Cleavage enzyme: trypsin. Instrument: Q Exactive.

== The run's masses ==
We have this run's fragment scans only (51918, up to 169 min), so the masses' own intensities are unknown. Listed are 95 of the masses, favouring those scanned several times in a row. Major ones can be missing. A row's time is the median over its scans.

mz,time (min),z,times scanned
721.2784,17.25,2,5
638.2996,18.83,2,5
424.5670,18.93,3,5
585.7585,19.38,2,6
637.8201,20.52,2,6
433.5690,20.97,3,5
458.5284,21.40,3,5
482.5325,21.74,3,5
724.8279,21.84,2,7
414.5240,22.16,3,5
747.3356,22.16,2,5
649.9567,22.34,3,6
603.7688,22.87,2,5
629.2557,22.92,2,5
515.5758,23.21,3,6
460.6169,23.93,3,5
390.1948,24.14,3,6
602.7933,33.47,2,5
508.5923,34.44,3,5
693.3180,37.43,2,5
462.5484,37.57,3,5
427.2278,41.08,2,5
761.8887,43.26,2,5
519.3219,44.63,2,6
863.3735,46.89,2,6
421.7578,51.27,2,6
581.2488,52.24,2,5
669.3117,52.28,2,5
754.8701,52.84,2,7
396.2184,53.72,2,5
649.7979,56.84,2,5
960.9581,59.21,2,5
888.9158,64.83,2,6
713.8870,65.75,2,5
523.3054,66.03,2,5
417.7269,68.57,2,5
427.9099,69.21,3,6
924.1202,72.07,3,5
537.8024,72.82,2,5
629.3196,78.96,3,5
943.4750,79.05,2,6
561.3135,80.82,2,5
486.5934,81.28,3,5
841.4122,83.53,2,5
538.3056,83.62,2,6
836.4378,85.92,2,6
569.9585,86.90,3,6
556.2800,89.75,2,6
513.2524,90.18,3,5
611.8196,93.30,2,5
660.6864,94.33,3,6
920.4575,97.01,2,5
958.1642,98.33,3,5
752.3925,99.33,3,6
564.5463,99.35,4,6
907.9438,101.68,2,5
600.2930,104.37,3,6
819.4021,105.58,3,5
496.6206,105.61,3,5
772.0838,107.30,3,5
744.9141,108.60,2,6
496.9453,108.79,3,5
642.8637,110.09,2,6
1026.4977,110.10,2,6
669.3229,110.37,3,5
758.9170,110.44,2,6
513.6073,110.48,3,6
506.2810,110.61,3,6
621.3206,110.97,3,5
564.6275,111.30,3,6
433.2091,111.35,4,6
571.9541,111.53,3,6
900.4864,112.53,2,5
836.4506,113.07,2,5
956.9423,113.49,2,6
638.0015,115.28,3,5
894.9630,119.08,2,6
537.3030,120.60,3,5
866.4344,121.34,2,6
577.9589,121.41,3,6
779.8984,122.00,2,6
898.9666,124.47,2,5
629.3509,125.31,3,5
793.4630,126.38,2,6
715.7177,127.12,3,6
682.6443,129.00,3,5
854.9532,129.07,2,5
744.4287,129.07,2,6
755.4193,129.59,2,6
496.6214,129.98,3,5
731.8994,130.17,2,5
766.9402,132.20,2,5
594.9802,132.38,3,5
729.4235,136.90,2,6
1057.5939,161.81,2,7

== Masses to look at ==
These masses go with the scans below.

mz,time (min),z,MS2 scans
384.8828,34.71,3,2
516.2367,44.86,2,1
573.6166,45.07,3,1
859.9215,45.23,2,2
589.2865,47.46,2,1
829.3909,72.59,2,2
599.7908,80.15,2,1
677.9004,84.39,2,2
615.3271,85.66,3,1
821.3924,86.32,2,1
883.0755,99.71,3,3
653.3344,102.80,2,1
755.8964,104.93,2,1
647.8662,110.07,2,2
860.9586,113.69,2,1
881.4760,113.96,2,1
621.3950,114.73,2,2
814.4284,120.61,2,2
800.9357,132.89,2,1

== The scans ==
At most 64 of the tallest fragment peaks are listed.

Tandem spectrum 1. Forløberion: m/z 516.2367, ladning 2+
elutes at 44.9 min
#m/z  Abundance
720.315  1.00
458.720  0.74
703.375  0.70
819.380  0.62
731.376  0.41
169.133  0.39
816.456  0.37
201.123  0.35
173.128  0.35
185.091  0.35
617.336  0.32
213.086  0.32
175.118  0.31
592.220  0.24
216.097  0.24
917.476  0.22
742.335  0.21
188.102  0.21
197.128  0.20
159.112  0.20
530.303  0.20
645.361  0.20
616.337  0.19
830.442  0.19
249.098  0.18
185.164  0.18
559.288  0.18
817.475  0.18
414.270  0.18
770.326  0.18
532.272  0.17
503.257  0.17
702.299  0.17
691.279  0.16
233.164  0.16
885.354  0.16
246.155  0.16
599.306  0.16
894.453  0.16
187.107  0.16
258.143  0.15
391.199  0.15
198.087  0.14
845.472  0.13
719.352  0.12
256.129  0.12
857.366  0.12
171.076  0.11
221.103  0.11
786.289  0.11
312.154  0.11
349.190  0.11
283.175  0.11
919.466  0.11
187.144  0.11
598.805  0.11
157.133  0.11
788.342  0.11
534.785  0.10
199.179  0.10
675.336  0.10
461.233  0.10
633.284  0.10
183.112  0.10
Putative peptide: DPVSTSFEK, carrying a sodium ion in place of a proton (+21.982 Da) at an undetermined site 90%
What each peak is: 185.09 is a2, 213.09 is b2, 312.15 is b3, 458.72 is y8^2, 633.28 is y5, 702.30 is y6-18, 720.32 is y6, 819.38 is y7, 857.37 is a8, 885.35 is b8

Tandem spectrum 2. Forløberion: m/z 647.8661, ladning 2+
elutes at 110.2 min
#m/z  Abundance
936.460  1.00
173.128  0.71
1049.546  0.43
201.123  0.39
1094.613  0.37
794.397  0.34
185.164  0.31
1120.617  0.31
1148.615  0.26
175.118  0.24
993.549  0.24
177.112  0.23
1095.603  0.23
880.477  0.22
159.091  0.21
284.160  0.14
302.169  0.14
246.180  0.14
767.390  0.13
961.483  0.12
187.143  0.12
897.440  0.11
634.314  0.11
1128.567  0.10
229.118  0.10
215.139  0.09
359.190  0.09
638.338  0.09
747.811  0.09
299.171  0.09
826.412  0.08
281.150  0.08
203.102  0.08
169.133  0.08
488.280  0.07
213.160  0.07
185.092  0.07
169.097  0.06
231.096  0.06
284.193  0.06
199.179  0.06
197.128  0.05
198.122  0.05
Putative peptide: SLTLLEAADLVK and a sodium ion in place of a proton (+21.982 Da), position not fixed by the fragments 90%
What each peak is: 173.13 is a2, 185.16 is int LV-28, 187.14 is int LT-28, 197.13 is int LT-18, 201.12 is b2, 213.16 is int LV, 215.14 is int LT, 246.18 is y2, 284.16 is b3-18, 302.17 is b3, 488.28 is y9-18^2, 638.34 is y6, 767.39 is y7, 880.48 is y8, 936.46 is b9, 993.55 is y9, 1049.55 is b10, 1094.61 is y10, 1120.62 is a11, 1148.62 is b11

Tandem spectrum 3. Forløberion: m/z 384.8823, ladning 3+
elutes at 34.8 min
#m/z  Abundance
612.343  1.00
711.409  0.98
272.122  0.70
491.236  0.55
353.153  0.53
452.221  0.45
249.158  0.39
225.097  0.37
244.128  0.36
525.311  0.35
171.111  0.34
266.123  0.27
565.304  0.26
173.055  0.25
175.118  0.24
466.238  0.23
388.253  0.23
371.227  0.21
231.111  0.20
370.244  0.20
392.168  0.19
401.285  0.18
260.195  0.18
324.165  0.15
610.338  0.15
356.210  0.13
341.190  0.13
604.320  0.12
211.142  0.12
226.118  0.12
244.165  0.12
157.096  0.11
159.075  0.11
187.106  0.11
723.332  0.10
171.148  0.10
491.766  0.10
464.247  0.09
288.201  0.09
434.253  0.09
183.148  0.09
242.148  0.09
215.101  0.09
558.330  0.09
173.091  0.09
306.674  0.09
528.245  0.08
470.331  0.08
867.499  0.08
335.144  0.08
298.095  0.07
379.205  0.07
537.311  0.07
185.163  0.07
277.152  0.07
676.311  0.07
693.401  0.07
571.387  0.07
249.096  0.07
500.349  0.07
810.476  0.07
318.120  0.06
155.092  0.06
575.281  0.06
Putative peptide: AVDGVVSHQIK 99%
What each peak is: 171.11 is b2, 260.20 is y2, 272.12 is int VDG, 306.67 is y5^2, 324.17 is int VSH, 335.14 is int SHQ-18, 353.15 is int SHQ, 356.21 is y6^2, 370.24 is y3-18, 371.23 is y3-17, 379.21 is precursor-17^3, 388.25 is y3, 434.25 is y8^2, 452.22 is int VSHQ, 466.24 is int SHQI, 491.77 is y9^2, 525.31 is y4, 612.34 is y5, 693.40 is y6-18, 711.41 is y6, 810.48 is y7, 867.50 is y8

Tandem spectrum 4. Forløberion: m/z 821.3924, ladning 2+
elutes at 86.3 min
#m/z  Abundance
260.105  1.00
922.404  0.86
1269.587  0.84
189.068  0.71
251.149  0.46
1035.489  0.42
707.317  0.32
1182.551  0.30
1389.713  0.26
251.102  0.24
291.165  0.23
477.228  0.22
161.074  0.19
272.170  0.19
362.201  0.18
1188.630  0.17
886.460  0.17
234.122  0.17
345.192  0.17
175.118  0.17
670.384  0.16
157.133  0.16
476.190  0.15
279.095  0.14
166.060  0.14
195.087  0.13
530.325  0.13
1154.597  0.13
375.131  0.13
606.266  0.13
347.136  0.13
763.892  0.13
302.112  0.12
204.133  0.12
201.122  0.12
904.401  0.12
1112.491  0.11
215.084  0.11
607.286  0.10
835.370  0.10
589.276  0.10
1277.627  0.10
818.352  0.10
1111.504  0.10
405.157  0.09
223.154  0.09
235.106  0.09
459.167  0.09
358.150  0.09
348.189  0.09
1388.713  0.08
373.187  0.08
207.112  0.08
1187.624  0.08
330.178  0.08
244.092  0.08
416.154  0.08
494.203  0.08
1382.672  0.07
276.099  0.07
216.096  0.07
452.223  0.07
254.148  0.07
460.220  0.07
Putative peptide: GMAISFISTTEDPSGK via the M+1 peak 60%
What each peak is: 161.07 is a2, 189.07 is b2, 204.13 is y2, 260.11 is b3, 291.17 is y3, 330.18 is int ISF-18, 345.19 is a4, 348.19 is int ISF, 373.19 is b4, 460.22 is b5, 589.28 is b6-18, 607.29 is b6

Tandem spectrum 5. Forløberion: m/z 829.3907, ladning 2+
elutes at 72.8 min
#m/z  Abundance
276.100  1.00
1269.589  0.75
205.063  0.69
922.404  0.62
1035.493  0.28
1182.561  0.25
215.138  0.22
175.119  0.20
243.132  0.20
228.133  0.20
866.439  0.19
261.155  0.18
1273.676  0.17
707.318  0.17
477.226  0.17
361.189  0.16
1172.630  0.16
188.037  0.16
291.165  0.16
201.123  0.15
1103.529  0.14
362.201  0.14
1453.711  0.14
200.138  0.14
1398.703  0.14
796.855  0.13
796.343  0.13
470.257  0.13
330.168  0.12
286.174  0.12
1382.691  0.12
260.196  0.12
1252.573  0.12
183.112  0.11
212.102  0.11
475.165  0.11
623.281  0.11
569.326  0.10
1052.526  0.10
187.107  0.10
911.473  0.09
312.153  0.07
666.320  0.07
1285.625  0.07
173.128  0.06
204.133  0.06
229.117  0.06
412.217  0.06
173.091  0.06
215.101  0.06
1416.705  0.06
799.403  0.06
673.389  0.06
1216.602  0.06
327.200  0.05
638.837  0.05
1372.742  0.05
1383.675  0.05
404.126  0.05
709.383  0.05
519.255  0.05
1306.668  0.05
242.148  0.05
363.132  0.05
Putative peptide: GM(+15.99)AISFISTTEDPSGK via the M+1 peak 30%
What each peak is: 187.11 is y2-17, 204.13 is y2, 205.06 is b2, 212.10 is b3-64, 276.10 is b3, 291.17 is y3, 412.22 is b5-64, 623.28 is b6

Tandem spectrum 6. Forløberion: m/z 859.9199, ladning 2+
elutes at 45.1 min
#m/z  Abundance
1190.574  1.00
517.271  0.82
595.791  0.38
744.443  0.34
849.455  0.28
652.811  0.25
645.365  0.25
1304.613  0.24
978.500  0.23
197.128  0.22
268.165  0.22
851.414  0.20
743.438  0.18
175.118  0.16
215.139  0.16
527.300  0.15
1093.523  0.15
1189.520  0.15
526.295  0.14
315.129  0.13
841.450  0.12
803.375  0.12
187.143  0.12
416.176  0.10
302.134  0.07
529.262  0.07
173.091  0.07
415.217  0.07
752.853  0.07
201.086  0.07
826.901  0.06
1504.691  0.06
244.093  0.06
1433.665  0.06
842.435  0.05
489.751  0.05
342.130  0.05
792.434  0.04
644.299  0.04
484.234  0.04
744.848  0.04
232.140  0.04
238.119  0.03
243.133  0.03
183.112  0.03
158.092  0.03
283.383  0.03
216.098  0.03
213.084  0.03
Putative peptide: ITAENPDEGFKPTSGR 99%
What each peak is: 158.09 is y1-17, 173.09 is int TA, 175.12 is y1, 187.14 is a2, 197.13 is b2-18, 201.09 is int AE, 213.08 is int PD, 215.14 is b2, 216.10 is int EN-28, 232.14 is y2, 244.09 is int EN, 268.17 is b3-18, 302.13 is int TAE, 315.13 is int AEN, 342.13 is int PDE, 415.22 is b4, 416.18 is int TAEN, 489.75 is y9^2, 517.27 is y5, 529.26 is b5, 595.79 is y11^2, 644.30 is y12-17^2, 645.37 is y6, 652.81 is y12^2, 752.85 is y14^2, 792.43 is y7, 803.38 is y15^2, 849.46 is y8, 978.50 is y9, 1093.52 is y10, 1190.57 is y11, 1304.61 is y12, 1433.67 is y13, 1504.69 is y14

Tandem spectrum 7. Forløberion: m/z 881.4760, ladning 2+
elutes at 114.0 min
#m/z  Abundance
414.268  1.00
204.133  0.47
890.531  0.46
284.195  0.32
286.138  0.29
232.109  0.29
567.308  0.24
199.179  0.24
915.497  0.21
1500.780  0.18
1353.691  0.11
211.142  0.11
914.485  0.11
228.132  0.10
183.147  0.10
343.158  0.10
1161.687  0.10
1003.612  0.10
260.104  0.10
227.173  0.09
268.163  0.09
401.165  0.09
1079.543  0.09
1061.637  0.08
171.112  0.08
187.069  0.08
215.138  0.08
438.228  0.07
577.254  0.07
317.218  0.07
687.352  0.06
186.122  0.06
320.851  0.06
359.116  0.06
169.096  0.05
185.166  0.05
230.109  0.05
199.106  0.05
Putative peptide: ILGLGDLGAYGM(+15.99)GIPIGK via the M+1 peak 65%
What each peak is: 186.12 is y2-18, 199.18 is a2, 204.13 is y2, 227.17 is b2, 228.13 is int GLG, 268.16 is int GIP, 284.20 is b3, 286.14 is int LGD, 317.22 is y3, 343.16 is int GLGD, 414.27 is y4, 1079.54 is y11

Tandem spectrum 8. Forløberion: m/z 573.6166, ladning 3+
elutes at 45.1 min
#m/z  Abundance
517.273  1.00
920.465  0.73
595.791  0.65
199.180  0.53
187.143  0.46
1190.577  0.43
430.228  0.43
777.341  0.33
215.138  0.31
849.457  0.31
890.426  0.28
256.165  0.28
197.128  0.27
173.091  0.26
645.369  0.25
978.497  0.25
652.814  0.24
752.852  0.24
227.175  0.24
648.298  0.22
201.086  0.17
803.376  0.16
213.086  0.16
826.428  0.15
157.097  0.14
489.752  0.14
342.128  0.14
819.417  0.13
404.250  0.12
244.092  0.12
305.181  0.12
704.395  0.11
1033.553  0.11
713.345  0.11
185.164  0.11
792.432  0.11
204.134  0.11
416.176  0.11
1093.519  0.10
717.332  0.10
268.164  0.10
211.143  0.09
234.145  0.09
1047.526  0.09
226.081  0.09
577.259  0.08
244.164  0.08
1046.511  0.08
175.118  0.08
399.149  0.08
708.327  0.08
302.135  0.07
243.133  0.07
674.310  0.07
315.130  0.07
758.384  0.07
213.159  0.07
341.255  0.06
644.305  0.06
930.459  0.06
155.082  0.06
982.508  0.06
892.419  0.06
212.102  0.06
Same neutral mass as scan 6, in a different charge state and at about the same time. The peaks in common include that scan's y9, y9^2, y10, y11, y11^2, y12^2, y14^2 and y15^2.
Putative peptide: ITAENPDEGFKPTSGR 99%
What each peak is: 155.08 is int TA-18, 173.09 is int TA, 175.12 is y1, 187.14 is a2, 197.13 is b2-18, 201.09 is int AE, 212.10 is int NP, 213.09 is int PD, 215.14 is b2, 226.08 is int EN-18, 244.09 is int EN, 268.16 is b3-18, 302.14 is int TAE, 315.13 is int AEN, 342.13 is int PDE, 399.15 is int PDEG, 416.18 is int TAEN, 489.75 is y9^2, 517.27 is y5, 595.79 is y11^2, 644.31 is y12-17^2, 645.37 is y6, 652.81 is y12^2, 674.31 is int PDEGFK, 708.33 is y13-18^2, 717.33 is y13^2, 752.85 is y14^2, 792.43 is y7, 803.38 is y15^2, 849.46 is y8, 978.50 is y9, 1093.52 is y10, 1190.58 is y11

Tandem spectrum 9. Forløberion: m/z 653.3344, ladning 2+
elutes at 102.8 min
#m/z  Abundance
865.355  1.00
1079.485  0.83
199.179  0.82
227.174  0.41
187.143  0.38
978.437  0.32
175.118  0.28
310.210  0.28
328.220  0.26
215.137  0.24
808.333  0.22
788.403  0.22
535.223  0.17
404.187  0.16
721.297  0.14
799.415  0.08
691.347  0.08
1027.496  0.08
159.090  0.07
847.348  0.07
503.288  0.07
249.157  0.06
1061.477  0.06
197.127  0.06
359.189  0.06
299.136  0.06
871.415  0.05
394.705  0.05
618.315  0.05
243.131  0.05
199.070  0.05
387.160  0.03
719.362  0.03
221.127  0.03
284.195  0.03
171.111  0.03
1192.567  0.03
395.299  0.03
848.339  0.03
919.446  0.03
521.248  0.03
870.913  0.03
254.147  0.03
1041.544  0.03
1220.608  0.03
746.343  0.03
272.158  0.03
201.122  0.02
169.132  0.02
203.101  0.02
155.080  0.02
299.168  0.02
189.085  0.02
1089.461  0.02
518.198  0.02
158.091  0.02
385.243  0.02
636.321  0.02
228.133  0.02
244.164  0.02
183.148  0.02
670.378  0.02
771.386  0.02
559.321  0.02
Putative peptide: LITLGSWMGGDR 50%; or LLTLGSWMGGDR 50%
What each peak is (first sequence): 158.09 is y1-17, 159.09 is imm W, 171.11 is int LG, 175.12 is y1, 187.14 is int IT-28, 197.13 is int IT-18, 199.18 is a2, 215.14 is int IT, 227.17 is b2, 254.15 is int TLG-18, 272.16 is int TLG, 310.21 is b3-18, 328.22 is b3, 359.19 is int TLGS, 385.24 is int ITLG, 387.16 is y4-17, 404.19 is y4, 518.20 is y5-17, 535.22 is y5, 721.30 is y6, 808.33 is y7, 847.35 is y8-18, 865.36 is y8, 978.44 is y9, 1061.48 is y10-18, 1079.49 is y10, 1192.57 is y11

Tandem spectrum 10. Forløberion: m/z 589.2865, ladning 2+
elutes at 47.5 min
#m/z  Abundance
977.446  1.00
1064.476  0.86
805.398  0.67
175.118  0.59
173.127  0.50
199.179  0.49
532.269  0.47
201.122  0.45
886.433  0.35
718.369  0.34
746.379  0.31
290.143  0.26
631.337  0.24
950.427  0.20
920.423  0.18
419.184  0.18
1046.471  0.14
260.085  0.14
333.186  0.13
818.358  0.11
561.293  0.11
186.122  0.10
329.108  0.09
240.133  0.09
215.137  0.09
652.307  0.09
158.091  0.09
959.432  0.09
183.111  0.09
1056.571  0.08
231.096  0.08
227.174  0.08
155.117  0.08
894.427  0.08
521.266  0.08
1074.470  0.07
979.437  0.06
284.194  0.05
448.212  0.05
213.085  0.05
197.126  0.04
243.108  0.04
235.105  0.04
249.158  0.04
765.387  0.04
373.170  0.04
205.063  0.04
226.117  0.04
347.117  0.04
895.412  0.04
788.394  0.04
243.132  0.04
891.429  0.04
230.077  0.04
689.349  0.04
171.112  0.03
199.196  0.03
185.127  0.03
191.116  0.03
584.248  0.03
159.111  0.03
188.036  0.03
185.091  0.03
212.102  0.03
Putative peptide: LSGDSSVLEDR 99%
What each peak is: 158.09 is y1-17, 173.13 is a2, 175.12 is y1, 183.11 is b2-18, 201.12 is b2, 215.14 is int LE-28, 240.13 is b3-18, 243.13 is int LE, 260.09 is int SGD, 290.14 is y2, 347.12 is int SGDS, 373.17 is b4, 419.18 is y3, 532.27 is y4, 631.34 is y5, 718.37 is y6, 805.40 is y7, 920.42 is y8, 959.43 is y9-18, 977.45 is y9, 1046.47 is y10-18, 1064.48 is y10

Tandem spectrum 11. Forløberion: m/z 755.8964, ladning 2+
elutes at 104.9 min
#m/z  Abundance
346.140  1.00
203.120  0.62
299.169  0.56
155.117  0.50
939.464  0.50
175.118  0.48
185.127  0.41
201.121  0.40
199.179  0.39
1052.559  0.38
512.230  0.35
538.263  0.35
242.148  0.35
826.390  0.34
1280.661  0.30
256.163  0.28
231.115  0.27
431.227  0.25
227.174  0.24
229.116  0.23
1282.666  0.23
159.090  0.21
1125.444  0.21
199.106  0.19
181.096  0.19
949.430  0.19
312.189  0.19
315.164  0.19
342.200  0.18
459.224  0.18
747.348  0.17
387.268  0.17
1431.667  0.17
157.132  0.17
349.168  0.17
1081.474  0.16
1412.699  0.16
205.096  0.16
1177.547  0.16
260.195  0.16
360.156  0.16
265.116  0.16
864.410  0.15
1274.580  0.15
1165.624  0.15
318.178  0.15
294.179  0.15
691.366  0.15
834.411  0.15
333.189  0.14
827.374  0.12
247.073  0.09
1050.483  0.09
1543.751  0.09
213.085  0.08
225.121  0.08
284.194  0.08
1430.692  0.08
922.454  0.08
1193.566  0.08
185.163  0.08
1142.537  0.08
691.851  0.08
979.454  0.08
Putative peptide: VMDIIINSLYSDK 99%
What each peak is: 203.12 is a2, 231.12 is b2, 315.16 is int INS, 342.20 is int DII, 346.14 is b3, 349.17 is y3, 360.16 is int MDI, 431.23 is a4, 459.22 is b4, 512.23 is y4, 826.39 is y7, 922.45 is y8-17, 939.46 is y8, 1052.56 is y9, 1165.62 is y10, 1280.66 is y11

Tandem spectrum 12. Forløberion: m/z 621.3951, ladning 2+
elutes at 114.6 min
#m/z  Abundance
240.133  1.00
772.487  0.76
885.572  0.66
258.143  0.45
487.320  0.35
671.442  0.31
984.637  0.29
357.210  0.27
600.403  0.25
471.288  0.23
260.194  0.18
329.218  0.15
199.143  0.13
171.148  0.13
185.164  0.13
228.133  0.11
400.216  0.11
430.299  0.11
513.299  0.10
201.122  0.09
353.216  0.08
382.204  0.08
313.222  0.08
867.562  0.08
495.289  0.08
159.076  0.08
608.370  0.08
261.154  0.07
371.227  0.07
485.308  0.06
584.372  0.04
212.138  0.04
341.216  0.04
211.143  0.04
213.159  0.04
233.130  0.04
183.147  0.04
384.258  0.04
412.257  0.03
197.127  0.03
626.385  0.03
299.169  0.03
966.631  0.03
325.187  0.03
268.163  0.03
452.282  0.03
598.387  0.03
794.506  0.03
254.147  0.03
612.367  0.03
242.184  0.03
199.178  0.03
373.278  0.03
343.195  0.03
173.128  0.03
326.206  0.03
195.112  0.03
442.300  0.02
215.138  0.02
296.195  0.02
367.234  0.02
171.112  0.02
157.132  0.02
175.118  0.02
Putative peptide: GTVVLTALGGILK 99%
What each peak is: 159.08 is b2, 171.11 is int LG, 171.15 is int VV-28, 173.13 is int TV-28, 185.16 is int VL-28, 197.13 is int LT-18, 199.14 is int VV, 201.12 is int TV, 213.16 is int VL, 215.14 is int LT, 228.13 is int LGG, 240.13 is b3-18, 242.18 is y2-18, 258.14 is b3, 260.19 is y2, 299.17 is int ALGG, 329.22 is a4, 341.22 is int LGGI, 343.20 is int TALG, 357.21 is b4, 373.28 is y3, 430.30 is y4, 452.28 is b5-18, 487.32 is y5, 584.37 is y12-17^2, 600.40 is y6, 671.44 is y7, 772.49 is y8, 867.56 is y9-18, 885.57 is y9, 966.63 is y10-18, 984.64 is y10

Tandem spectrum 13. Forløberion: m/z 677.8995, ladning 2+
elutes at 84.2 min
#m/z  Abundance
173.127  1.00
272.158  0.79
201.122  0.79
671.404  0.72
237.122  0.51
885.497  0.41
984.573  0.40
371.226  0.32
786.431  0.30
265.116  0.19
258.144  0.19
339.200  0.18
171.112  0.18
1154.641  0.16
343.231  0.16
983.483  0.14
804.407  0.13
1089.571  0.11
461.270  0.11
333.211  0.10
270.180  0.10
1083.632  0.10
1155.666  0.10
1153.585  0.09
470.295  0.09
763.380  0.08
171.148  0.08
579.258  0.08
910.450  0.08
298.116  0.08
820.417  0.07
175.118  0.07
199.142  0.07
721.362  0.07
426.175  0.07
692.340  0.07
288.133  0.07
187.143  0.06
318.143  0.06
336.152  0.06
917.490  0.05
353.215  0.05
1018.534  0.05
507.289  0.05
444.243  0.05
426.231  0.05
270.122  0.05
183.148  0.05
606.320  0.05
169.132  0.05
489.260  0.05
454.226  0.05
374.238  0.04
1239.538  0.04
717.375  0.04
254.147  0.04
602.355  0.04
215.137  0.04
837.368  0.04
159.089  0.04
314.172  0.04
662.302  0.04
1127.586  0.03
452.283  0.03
Putative peptide: AVTVVVDPIQSVK 75%
What each peak is: 171.11 is b2, 254.15 is b3-18, 272.16 is b3, 333.21 is y3, 339.20 is int PIQ, 343.23 is a4, 353.22 is b4-18, 371.23 is b4, 426.23 is int PIQS, 444.24 is y4-17, 452.28 is b5-18, 454.23 is int DPIQ, 461.27 is y4, 470.30 is b5, 671.40 is y6, 786.43 is y7, 885.50 is y8, 984.57 is y9, 1083.63 is y10

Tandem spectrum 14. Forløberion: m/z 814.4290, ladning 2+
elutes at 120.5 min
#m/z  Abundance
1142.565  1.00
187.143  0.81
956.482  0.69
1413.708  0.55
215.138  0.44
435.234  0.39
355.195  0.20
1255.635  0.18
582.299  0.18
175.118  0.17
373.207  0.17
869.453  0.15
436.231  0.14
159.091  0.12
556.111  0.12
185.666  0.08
Putative peptide: TLGTIWSSSLFPYR 99%
What each peak is: 159.09 is imm W, 175.12 is y1, 187.14 is a2, 215.14 is b2, 355.20 is b4-18, 373.21 is b4, 435.23 is y3, 582.30 is y4, 869.45 is y7, 956.48 is y8, 1142.57 is y9, 1255.64 is y10, 1413.71 is y12

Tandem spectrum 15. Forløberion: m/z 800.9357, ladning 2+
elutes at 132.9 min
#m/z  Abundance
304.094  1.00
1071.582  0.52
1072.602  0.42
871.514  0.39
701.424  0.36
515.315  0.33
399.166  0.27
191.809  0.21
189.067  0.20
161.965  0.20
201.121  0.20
Putative peptide: GMDILAEAVSVTLGPK 90%
What each peak is: 189.07 is b2, 201.12 is int VT, 304.09 is b3, 399.17 is b4-18, 515.32 is y5, 701.42 is y7, 871.51 is y9, 1071.58 is y11

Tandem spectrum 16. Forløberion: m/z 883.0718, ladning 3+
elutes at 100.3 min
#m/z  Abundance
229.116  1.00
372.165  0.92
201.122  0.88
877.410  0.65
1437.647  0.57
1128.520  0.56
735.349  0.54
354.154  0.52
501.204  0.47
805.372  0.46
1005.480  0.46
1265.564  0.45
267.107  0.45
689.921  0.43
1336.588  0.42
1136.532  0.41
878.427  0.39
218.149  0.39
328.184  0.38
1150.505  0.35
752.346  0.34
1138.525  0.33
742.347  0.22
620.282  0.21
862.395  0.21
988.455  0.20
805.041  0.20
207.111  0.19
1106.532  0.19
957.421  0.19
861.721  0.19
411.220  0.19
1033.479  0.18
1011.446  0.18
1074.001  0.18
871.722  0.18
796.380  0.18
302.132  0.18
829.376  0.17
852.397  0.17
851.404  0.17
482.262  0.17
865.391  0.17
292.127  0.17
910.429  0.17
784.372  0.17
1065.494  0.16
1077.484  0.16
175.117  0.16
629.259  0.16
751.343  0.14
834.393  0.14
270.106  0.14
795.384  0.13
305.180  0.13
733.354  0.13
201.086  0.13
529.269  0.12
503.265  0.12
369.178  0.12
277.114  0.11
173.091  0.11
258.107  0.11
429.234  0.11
Putative peptide: AYHEQLSVAEITNSAFEPASMMAK, carrying a sodium ion in place of a proton (+21.982 Da) at an undetermined site 40%
What each peak is: 201.12 is y2-17, 207.11 is a2, 218.15 is y2, 258.11 is int EQ, 267.11 is int HE, 277.11 is int FE, 354.15 is b3-18, 372.17 is b3, 501.20 is b4, 620.28 is y6-18, 629.26 is b5, 735.35 is y7, 742.35 is b6, 805.04 is y22^3, 805.37 is y22^3 13C, 829.38 is b7, 910.43 is b8-18, 1011.45 is y9, 1065.49 is y20-17^2, 1074.00 is y20^2, 1138.53 is y21^2, 1150.51 is b10, 1265.56 is y12-18

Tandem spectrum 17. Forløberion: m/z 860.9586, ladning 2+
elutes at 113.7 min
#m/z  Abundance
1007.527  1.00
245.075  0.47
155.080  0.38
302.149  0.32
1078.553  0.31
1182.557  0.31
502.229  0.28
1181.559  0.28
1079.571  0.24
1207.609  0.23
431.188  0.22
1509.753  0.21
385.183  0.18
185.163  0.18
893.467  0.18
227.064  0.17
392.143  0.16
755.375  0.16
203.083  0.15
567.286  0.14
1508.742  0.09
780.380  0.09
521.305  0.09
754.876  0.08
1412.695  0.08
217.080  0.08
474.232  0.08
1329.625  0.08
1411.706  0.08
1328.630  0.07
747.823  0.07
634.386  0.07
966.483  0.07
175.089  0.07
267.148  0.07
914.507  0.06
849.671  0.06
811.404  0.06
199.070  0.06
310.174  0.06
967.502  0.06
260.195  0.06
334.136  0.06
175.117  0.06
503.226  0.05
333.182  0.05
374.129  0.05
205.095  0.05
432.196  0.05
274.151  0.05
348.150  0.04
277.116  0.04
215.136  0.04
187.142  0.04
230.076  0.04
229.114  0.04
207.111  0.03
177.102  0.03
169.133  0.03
Putative peptide: LVPGFEAPVMLAYSAR 99%
What each peak is: 175.12 is y1, 185.16 is a2, 302.15 is int PGF, 333.18 is y3, 334.14 is int GFE, 348.15 is int FEA, 431.19 is int PGFE, 502.23 is int PGFEA, 567.29 is y5, 754.88 is y14^2, 811.40 is y7, 1007.53 is y9, 1078.55 is y10, 1207.61 is y11, 1411.71 is y13, 1508.74 is y14

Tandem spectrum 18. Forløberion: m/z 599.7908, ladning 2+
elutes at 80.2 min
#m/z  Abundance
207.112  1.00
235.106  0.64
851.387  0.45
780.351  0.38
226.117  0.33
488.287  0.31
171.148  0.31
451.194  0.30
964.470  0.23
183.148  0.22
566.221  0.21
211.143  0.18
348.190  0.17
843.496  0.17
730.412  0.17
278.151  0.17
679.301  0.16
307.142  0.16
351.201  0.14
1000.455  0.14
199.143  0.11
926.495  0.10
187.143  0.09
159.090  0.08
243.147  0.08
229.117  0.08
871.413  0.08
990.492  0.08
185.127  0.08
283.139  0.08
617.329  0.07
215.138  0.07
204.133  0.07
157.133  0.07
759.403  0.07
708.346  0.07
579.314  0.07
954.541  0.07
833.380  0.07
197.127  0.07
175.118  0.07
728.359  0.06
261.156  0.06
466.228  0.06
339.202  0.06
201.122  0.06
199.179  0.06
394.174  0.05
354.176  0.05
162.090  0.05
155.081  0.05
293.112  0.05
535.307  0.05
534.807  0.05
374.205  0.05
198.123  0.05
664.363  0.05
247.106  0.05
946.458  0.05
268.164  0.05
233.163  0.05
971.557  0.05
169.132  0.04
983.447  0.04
Putative peptide: SFLATLDGSC(+57.02)K 99%
What each peak is: 157.13 is int LA-28, 185.13 is int LA, 187.14 is int TL-28, 197.13 is int TL-18, 201.12 is int LD-28, 207.11 is a2, 215.14 is int TL, 229.12 is int LD, 233.16 is int FL-28, 235.11 is b2, 261.16 is int FL, 307.14 is y2, 348.19 is b3, 394.17 is y3, 451.19 is y4, 566.22 is y5, 679.30 is y6, 780.35 is y7, 833.38 is y8-18, 851.39 is y8, 946.46 is y9-18, 964.47 is y9

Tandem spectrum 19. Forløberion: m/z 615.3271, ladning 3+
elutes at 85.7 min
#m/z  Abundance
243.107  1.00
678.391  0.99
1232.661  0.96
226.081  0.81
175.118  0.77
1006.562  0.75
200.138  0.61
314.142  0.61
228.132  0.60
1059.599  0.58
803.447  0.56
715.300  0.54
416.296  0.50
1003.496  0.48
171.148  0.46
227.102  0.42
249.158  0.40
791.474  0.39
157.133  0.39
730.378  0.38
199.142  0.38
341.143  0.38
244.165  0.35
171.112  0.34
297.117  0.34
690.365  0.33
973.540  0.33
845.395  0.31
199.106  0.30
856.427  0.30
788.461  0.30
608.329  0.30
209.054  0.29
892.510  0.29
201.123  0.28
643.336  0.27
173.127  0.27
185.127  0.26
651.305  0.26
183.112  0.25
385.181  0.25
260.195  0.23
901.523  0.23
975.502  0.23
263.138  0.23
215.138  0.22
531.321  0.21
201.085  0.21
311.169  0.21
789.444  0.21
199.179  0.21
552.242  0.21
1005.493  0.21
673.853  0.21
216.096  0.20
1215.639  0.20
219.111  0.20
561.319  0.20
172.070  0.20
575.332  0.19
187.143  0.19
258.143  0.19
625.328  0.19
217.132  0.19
Putative peptide: NQAALNPENTIFDIKR 99%
What each peak is: 175.12 is y1, 200.14 is y3-17^2, 226.08 is b2-17, 243.11 is b2, 297.12 is b3-17, 314.14 is b3, 341.14 is int NPE, 385.18 is b4, 416.30 is y3, 531.32 is y4, 673.85 is y11^2, 678.39 is y5, 791.47 is y6, 1006.56 is y8, 1215.64 is y10-17, 1232.66 is y10

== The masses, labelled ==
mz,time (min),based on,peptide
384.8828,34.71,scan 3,AVDGVVSHQIK
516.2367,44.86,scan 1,"DPVSTSFEK plus a sodium ion in place of a proton (+21.982 Da), site not determined"
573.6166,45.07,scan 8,ITAENPDEGFKPTSGR
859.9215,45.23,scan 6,ITAENPDEGFKPTSGR
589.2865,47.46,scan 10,LSGDSSVLEDR
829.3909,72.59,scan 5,GM(+15.99)AISFISTTEDPSGK via the M+1 peak (only a guess)
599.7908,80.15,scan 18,SFLATLDGSC(+57.02)K
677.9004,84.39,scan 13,AVTVVVDPIQSVK (uncertain)
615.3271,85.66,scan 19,NQAALNPENTIFDIKR
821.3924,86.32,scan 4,GMAISFISTTEDPSGK via the M+1 peak (uncertain)
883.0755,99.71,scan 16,AYHEQLSVAEITNSAFEPASMMAK with a sodium ion in place of a proton (+21.982 Da); the site is not settled (only a guess)
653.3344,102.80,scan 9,LITLGSWMGGDR (I or L uncertain)
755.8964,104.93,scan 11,VMDIIINSLYSDK
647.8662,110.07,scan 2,SLTLLEAADLVK + a sodium ion in place of a proton (+21.982 Da) (site open)
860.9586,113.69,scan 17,LVPGFEAPVMLAYSAR
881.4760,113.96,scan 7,ILGLGDLGAYGM(+15.99)GIPIGK via the M+1 peak (uncertain)
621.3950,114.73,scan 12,GTVVLTALGGILK
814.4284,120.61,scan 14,TLGTIWSSSLFPYR
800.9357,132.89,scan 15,GMDILAEAVSVTLGPK